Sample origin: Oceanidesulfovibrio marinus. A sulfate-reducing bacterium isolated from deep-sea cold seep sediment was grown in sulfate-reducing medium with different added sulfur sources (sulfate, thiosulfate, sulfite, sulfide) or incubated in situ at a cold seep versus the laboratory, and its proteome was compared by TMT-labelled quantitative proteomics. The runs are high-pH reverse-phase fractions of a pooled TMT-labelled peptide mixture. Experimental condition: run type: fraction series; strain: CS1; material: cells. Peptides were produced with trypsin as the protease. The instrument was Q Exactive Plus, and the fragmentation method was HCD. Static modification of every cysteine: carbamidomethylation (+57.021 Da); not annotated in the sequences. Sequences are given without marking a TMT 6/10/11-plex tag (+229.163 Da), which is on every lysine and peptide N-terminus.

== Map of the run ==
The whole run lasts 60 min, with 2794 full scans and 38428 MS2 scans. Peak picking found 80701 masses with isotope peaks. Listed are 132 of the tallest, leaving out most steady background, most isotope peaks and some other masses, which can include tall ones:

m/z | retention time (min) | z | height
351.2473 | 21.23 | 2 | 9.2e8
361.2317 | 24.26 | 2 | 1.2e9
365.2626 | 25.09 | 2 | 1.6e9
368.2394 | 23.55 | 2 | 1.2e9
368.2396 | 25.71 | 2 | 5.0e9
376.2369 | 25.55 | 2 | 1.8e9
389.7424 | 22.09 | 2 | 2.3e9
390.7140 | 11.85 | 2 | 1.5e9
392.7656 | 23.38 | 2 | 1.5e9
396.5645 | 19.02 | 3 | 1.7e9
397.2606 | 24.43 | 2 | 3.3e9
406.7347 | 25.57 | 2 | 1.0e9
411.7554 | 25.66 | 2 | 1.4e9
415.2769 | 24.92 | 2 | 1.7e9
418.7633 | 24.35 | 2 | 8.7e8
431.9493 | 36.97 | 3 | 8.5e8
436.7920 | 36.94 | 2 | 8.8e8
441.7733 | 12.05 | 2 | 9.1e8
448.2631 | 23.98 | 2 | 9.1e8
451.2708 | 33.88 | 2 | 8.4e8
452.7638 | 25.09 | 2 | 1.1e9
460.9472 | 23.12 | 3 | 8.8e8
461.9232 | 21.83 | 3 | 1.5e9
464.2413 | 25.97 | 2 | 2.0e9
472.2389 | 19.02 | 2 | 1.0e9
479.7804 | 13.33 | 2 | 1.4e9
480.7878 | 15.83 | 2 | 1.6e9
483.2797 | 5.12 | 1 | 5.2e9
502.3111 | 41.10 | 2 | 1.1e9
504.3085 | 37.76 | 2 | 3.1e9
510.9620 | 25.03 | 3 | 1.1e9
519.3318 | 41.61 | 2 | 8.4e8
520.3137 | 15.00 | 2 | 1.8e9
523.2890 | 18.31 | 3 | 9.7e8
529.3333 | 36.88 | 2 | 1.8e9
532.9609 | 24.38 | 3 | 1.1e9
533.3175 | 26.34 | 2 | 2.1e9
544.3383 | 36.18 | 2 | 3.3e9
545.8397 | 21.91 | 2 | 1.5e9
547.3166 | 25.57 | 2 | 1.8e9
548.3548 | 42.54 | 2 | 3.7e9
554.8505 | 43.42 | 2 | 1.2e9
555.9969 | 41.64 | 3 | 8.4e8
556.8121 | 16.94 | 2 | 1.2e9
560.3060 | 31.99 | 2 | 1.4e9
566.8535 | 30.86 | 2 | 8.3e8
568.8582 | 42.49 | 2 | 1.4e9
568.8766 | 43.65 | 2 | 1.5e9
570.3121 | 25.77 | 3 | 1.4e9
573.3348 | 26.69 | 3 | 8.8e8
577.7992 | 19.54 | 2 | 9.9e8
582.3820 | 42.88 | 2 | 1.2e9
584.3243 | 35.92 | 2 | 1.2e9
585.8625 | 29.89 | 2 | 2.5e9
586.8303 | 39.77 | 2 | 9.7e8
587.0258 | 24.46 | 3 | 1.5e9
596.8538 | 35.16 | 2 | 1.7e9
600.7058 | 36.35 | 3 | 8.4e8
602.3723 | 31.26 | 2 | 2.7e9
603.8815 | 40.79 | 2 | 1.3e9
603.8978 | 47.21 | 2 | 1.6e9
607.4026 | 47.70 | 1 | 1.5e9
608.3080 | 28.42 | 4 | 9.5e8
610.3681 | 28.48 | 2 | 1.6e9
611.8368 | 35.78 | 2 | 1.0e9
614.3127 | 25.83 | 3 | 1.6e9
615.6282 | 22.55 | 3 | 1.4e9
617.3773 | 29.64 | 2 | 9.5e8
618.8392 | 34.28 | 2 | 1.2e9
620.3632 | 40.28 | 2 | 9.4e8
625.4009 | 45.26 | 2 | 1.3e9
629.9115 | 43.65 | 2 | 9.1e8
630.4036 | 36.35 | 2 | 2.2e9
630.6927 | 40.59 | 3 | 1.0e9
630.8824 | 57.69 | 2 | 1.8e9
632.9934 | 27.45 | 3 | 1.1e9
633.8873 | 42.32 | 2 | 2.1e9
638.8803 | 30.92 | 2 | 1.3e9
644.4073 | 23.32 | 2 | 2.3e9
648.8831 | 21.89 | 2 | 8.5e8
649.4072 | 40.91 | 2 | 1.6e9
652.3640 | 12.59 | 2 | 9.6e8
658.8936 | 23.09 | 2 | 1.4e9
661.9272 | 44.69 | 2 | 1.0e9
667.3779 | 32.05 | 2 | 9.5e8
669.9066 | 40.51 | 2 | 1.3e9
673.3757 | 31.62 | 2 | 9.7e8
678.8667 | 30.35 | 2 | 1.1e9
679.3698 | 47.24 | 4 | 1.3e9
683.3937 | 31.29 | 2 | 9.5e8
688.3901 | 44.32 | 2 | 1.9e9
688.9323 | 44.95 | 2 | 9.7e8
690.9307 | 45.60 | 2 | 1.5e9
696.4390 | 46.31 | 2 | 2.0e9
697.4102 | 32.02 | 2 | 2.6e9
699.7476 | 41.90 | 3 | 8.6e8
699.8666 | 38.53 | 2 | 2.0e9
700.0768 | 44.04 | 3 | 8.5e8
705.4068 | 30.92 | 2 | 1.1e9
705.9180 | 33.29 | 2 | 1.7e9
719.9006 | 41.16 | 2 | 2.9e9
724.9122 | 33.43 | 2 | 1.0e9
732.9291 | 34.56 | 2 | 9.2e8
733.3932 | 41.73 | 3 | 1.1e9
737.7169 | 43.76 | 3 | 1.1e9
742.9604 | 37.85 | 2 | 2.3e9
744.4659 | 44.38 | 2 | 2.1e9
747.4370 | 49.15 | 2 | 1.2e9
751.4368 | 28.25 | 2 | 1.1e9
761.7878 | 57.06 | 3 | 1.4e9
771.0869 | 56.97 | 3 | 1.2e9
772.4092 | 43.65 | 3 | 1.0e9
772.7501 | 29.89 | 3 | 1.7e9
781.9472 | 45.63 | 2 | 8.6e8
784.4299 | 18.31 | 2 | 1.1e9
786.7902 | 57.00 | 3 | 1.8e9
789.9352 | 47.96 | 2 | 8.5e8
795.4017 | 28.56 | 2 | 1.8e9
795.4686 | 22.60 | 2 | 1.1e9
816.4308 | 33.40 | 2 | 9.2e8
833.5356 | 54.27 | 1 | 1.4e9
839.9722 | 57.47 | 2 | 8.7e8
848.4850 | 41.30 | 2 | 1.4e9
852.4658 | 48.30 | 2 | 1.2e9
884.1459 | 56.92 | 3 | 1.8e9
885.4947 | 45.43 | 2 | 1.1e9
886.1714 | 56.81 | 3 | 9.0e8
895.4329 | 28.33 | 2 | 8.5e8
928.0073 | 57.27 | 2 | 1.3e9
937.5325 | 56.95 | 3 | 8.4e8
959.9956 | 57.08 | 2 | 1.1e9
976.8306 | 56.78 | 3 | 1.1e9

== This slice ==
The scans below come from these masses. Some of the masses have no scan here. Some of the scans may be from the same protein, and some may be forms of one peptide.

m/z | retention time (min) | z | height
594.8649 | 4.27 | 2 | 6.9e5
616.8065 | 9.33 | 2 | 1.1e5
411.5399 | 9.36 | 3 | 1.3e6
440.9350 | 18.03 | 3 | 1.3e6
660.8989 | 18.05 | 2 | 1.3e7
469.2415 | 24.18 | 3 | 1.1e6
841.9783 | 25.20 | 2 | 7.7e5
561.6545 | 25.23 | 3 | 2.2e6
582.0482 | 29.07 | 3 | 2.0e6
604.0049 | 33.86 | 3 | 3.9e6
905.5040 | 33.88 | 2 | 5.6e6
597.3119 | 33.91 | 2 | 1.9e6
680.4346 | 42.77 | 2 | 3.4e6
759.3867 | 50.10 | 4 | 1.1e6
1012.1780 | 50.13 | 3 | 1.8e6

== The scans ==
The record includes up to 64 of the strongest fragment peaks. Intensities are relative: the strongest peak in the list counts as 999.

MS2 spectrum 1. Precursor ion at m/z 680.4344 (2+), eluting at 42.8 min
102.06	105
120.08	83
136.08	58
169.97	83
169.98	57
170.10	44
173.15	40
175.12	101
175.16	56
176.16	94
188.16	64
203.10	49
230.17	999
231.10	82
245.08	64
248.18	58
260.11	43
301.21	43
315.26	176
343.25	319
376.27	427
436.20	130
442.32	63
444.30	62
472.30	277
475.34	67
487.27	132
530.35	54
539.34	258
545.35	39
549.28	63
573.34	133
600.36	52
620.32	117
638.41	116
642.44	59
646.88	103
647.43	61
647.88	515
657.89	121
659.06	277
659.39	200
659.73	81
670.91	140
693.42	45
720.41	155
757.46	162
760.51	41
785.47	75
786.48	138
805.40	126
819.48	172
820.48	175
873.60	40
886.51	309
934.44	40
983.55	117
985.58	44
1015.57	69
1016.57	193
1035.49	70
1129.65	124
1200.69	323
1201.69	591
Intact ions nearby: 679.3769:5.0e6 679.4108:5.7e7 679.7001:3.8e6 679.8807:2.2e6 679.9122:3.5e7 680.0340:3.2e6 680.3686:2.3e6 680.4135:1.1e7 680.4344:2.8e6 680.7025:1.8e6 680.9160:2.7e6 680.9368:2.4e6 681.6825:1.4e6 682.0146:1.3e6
Matched peaks: y1 (376.27), y2 (475.34), y4 (647.43), y5 (760.51), y6 (873.60), b1 (301.21), b3 (487.27), b4 (600.36), intact tag (230.17)
Matches: {"AADLLTAVK": "85%"}
From: Uncharacterized protein (DQK91_09305, A0A6P1ZHN8)

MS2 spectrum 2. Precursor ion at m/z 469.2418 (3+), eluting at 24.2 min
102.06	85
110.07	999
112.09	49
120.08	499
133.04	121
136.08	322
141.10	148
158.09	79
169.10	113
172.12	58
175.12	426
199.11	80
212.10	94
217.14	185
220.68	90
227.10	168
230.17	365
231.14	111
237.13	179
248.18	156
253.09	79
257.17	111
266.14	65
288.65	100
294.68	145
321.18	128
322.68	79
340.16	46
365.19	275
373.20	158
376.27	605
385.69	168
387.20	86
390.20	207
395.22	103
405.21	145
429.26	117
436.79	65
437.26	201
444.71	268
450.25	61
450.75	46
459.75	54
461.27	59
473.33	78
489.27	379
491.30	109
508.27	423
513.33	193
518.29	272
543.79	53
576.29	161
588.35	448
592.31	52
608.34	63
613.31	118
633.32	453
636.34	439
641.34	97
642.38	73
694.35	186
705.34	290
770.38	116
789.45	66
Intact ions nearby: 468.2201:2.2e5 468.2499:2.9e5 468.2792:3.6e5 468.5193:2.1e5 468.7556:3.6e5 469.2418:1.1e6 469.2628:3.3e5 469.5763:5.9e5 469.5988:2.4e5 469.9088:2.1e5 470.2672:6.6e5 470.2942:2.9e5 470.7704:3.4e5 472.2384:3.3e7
Matched peaks: y1 (175.12), y3 (405.21), y4 (518.29), y5 (633.32), y6 (770.38), y6(2+) (385.69), b1 (390.20), b2 (489.27), b3 (636.34), b4(2+) (387.20), b5(2+) (444.71), y1-NH3 (158.09), a2 (461.27), a3 (608.34), immonium E (102.06), immonium H (110.07), immonium R-NH3 (112.09), immonium F (120.08), immonium C(cam) (133.04), intact tag (230.17)
Matches: {"CVFHDITER": "99%"}
From: histidine kinase (E8L03_18535, A0ABX6NKQ4)

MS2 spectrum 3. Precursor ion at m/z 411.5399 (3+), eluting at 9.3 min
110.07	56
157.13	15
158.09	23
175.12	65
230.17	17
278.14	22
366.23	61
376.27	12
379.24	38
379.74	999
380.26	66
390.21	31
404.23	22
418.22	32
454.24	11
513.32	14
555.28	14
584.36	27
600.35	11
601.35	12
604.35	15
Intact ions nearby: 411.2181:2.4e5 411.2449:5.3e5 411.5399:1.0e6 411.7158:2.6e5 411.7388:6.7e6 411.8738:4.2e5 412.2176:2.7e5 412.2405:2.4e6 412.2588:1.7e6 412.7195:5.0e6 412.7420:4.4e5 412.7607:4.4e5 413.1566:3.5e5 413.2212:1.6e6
Matched peaks: y1 (175.12), y3 (418.22), y4 (555.28), y4(2+) (278.14), y1-NH3 (158.09), precursor-CH4SO(3+) (390.21), immonium H (110.07), intact tag (230.17)
Matches: {"AM[Oxidation]TEHGWR": "90%"}
From: histidine kinase (E8L03_18535, A0ABX6NKQ4)

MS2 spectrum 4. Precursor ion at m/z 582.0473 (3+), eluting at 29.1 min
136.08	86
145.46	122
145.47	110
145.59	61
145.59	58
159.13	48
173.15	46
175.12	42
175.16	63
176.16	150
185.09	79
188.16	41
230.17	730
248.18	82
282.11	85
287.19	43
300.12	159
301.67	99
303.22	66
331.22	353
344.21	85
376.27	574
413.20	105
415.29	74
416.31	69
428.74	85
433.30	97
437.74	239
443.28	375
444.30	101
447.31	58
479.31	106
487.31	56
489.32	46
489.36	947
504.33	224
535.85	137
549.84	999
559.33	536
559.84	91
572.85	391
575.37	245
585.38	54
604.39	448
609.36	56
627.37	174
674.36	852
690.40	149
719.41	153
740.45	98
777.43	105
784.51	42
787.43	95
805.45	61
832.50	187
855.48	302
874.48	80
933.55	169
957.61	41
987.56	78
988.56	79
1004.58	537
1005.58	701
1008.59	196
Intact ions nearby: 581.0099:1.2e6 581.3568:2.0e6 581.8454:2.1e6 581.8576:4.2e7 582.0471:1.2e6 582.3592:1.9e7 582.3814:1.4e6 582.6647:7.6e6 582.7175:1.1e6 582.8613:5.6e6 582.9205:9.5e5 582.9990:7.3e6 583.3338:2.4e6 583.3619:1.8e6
Matched peaks: y1 (376.27), y2 (447.31), y3 (575.37), b5 (957.61), b5(2+) (479.31), b6(2+) (535.85), b7(2+) (585.38), intact tag (230.17)
Matches: {"KAEAVLVQAK": "85%"}
From: histidine kinase (E8L03_18535, A0ABX6NKQ4)

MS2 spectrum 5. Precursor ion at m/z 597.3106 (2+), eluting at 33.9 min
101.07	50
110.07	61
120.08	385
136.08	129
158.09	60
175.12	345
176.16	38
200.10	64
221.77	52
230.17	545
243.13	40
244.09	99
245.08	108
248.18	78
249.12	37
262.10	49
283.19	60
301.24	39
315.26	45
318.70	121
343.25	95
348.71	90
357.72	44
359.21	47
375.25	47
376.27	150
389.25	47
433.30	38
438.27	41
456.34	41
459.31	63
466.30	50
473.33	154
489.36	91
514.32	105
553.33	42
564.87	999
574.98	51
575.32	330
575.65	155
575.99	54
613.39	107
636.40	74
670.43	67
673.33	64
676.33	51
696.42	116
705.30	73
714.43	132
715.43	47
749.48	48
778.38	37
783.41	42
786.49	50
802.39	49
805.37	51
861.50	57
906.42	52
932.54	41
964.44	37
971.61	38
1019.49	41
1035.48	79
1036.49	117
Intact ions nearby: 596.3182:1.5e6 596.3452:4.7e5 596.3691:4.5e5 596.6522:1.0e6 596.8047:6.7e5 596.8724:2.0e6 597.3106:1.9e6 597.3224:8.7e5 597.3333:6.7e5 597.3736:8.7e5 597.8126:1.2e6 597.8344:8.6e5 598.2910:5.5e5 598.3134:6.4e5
Matched peaks: y1 (175.12), y3 (389.25), y6 (778.38), b3 (676.33), b4 (805.37), b5 (906.42), b6 (1019.49), y1-NH3 (158.09), intact tag (230.17)
Matches: {"WMEETLR": "90%"}
From: histidine kinase (E8L03_18535, A0ABX6NKQ4)

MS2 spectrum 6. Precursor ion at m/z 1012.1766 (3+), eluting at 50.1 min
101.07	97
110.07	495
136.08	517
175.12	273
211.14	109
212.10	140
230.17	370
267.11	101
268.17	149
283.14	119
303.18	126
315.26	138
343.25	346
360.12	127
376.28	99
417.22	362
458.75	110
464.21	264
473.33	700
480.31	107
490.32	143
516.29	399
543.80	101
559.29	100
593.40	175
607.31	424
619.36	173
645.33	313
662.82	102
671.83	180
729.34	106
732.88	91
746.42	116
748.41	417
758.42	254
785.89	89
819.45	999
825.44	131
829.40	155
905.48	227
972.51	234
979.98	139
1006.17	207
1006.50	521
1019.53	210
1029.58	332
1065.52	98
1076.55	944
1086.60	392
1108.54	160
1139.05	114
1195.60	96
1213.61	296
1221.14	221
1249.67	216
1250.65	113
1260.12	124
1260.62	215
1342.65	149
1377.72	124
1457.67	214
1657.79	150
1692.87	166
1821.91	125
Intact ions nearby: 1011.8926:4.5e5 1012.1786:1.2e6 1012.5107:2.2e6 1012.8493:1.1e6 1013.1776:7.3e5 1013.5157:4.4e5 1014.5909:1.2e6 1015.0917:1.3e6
Matched peaks: y1 (175.12), y2 (303.18), y3 (417.22), y4 (516.29), y5 (645.33), y6 (758.42), y7 (905.48), y8 (1019.53), y9 (1076.55), y10 (1213.61), y10(2+) (607.31), y11 (1342.65), y11(2+) (671.83), y12 (1457.67), y12(2+) (729.34), y13(2+) (785.89), y14 (1657.79), y14(2+) (829.40), y19(2+) (1108.54), b1 (343.25), b2 (490.32), b3 (619.36), b4 (748.41), b5 (819.45), b7 (1029.58), b8 (1086.60), b9 (1249.67), b10 (1377.72), b13 (1692.87), b14 (1821.91), b15(2+) (979.98), b17(2+) (1065.52), b18(2+) (1139.05), b19(2+) (1195.60), b20(2+) (1260.12), y11-H2O(2+) (662.82), a1 (315.26), precursor-H2O(3+) (1006.17), precursor-NH3(3+) (1006.50), internal-PL (211.14), internal-EH (267.11), internal-PLG (268.17), internal-PLGYQ (559.29), immonium Q (101.07), immonium H (110.07), immonium Y (136.08), intact tag (230.17), b20(2+) 13C (1260.62)
Matches: {"LFEEAPLGYQSLDEHGNFLEVNQR": "99%"}
From: histidine kinase (E8L03_18535, A0ABX6NKQ4)

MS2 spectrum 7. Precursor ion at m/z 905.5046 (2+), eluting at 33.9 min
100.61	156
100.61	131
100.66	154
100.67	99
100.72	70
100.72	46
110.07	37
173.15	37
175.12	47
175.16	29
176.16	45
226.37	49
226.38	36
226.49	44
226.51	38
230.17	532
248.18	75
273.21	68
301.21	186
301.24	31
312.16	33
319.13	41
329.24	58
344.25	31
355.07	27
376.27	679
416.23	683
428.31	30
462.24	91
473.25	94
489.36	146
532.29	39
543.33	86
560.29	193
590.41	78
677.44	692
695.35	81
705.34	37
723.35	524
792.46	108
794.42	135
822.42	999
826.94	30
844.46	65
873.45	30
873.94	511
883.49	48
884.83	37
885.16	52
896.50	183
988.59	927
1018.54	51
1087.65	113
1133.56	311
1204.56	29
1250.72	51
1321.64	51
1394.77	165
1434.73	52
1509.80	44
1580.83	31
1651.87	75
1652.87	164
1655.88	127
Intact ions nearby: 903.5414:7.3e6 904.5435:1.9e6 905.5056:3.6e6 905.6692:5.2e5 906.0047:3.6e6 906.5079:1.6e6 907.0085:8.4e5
Matched peaks: y1 (376.27), y2 (489.36), y3 (590.41), y4 (677.44), y5 (792.46), y7 (988.59), y8 (1087.65), y9 (1250.72), y11 (1394.77), y12 (1509.80), b1 (301.21), b2 (416.23), b3 (473.25), b4 (560.29), b5 (723.35), b6 (822.42), b8 (1018.54), b9 (1133.56), b11 (1321.64), b12 (1434.73), b5-H2O (705.34), a1 (273.21), a4 (532.29), a5 (695.35), a6 (794.42), precursor-H2O(2+) (896.50), internal-PVD (312.16), intact tag (230.17)
Matches: {"ADGSYVPVDSTIK": "99%"}
From: histidine kinase (E8L03_18535, A0ABX6NKQ4)

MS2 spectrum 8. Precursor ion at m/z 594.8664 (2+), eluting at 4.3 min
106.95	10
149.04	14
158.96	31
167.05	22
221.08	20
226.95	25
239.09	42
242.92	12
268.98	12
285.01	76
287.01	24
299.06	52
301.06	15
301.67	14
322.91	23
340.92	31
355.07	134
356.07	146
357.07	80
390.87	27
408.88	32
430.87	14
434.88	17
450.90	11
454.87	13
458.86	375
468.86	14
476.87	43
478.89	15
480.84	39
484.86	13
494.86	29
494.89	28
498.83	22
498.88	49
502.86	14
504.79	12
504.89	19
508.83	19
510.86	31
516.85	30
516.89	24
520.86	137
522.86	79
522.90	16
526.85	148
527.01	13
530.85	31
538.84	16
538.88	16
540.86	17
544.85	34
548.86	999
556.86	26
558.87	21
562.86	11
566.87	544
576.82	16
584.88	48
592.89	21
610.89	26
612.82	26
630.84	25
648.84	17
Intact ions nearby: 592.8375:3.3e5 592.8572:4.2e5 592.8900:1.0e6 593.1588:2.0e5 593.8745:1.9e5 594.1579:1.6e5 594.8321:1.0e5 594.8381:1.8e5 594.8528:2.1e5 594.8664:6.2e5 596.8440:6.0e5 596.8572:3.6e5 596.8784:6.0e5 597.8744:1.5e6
Matched peaks: no ion series assigned
Matches: unidentified

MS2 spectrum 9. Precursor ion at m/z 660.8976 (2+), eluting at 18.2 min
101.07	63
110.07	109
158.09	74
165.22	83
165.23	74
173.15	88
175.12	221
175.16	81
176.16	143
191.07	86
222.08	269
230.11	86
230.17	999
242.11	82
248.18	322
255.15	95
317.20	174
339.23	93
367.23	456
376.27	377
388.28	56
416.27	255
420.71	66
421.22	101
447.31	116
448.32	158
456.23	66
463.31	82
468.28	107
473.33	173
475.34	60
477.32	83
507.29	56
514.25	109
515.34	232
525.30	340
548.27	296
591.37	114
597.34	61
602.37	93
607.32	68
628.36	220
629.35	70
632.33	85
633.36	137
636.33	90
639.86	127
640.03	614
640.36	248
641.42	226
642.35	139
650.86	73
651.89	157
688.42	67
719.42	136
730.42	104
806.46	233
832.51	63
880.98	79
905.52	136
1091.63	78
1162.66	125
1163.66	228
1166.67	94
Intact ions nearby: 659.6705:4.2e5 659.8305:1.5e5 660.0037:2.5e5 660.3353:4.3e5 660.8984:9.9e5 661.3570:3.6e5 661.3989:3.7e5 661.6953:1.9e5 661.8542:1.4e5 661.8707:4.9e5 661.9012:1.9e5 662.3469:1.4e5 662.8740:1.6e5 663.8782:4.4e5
Matched peaks: y1 (376.27), y2 (463.31), y4 (591.37), y6 (719.42), y7 (806.46), y8 (905.52), b1 (317.20), b2 (416.27), b3 (515.34), b4 (602.37), b6 (730.42), a2 (388.28), precursor-H2O(2+) (651.89), intact tag (230.17)
Matches: {"SVVSGAGASK": "99%"}
From: Uncharacterized protein (DQK91_09305, A0A6P1ZHN8)

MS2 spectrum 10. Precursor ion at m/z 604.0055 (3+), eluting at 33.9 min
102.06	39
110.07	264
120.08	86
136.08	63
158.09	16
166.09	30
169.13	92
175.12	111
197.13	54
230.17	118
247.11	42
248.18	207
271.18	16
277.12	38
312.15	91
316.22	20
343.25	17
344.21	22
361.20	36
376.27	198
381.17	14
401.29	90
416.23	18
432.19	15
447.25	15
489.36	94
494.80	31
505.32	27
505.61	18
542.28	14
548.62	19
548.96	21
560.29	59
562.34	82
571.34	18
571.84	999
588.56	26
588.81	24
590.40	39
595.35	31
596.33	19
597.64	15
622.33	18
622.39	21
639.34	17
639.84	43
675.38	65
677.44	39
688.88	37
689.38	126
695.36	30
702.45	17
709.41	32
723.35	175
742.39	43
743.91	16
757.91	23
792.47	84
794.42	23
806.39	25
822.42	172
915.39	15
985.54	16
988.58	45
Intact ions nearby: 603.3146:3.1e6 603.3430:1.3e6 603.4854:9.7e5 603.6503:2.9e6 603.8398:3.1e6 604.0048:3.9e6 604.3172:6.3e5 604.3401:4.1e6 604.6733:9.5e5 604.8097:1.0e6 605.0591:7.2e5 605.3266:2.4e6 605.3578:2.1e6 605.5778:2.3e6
Same neutral mass as scan 7, in a different charge state and at about the same time. The peaks in common include that scan's b5, b6, y1, y2, y3, y4, y5 and y7.
Matched peaks: y1 (376.27), y2 (489.36), y3 (590.40), y4 (677.44), y5 (792.47), y7 (988.58), y7(2+) (494.80), b2 (416.23), b4 (560.29), b5 (723.35), b6 (822.42), y11-H2O(2+) (688.88), y11-NH3(2+) (689.38), b4-H2O (542.28), a5 (695.36), a6 (794.42), internal-PVD (312.15), immonium Y (136.08), intact tag (230.17)
Matches: {"ADGSYVPVDSTIK": "99%"}
From: histidine kinase (E8L03_18535, A0ABX6NKQ4)

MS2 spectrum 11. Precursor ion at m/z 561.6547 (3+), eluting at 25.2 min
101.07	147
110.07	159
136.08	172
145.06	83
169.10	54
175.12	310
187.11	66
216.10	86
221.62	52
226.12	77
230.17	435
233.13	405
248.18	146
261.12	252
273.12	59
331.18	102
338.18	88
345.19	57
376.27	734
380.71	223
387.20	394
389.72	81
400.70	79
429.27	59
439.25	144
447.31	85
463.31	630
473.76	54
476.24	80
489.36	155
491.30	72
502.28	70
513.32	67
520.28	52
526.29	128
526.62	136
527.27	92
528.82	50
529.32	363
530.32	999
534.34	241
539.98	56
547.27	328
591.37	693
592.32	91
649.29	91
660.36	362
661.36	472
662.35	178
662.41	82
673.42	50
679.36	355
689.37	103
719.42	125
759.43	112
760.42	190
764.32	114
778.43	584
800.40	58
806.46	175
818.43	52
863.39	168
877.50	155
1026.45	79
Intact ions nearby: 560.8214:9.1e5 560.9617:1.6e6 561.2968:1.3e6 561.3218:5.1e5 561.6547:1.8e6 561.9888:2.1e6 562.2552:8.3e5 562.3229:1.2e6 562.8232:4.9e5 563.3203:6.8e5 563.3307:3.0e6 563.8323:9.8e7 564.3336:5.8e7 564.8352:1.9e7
Relative to scan 9, this peptide measures about 362.16 Da heavier. Shared peaks include scan 9's y1, y2, y4, y6 and y7. Shifted by that mass: that scan's b1 to 679.36 (b4 here), b2 to 778.43 (b5 here), b3 to 877.50 (b6 here).
Matched peaks: y1 (376.27), y2 (463.31), y3 (534.34), y4 (591.37), y5 (662.41), y6 (719.42), y7 (806.46), b2 (429.27), b4 (679.36), b5 (778.43), b6 (877.50), b4-H2O (661.36), b5-H2O (760.42), internal-SGA (216.10), internal-SGAG (273.12), immonium Q (101.07), immonium Y (136.08), intact tag (230.17)
Matches: {"QAYSVVSGAGASK": "99%"}
From: Uncharacterized protein (DQK91_09305, A0A6P1ZHN8)

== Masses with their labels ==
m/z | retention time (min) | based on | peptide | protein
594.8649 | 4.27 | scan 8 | unassigned | -
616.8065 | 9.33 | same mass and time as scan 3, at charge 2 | AM[Oxidation]TEHGWR | histidine kinase (A0ABX6NKQ4)
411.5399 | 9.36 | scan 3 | AM[Oxidation]TEHGWR | histidine kinase (A0ABX6NKQ4)
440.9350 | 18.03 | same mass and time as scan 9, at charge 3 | SVVSGAGASK | Uncharacterized protein (A0A6P1ZHN8)
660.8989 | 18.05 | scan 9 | SVVSGAGASK | Uncharacterized protein (A0A6P1ZHN8)
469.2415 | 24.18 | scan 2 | CVFHDITER | histidine kinase (A0ABX6NKQ4)
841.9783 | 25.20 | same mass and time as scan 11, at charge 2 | QAYSVVSGAGASK | Uncharacterized protein (A0A6P1ZHN8)
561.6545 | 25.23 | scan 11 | QAYSVVSGAGASK | Uncharacterized protein (A0A6P1ZHN8)
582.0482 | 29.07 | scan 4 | KAEAVLVQAK | histidine kinase (A0ABX6NKQ4)
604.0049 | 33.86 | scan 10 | ADGSYVPVDSTIK | histidine kinase (A0ABX6NKQ4)
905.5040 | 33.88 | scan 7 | ADGSYVPVDSTIK | histidine kinase (A0ABX6NKQ4)
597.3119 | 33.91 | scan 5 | WMEETLR | histidine kinase (A0ABX6NKQ4)
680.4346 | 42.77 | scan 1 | AADLLTAVK | Uncharacterized protein (A0A6P1ZHN8)
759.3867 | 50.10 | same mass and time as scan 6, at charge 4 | LFEEAPLGYQSLDEHGNFLEVNQR | histidine kinase (A0ABX6NKQ4)
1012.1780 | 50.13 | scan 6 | LFEEAPLGYQSLDEHGNFLEVNQR | histidine kinase (A0ABX6NKQ4)

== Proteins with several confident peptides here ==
- Scans 1, 9 and 11: 3 peptides of Uncharacterized protein (DQK91_09305, A0A6P1ZHN8). These scans cover residues 58-70 and 97-105 of its 132 residues.
- Scans 2, 3, 4, 5, 6, 7 and 10: 6 peptides of histidine kinase (E8L03_18535, A0ABX6NKQ4). These scans cover residues 49-72, 150-158, 509-516, 800-806, 892-904 and 924-933 of its 1316 residues.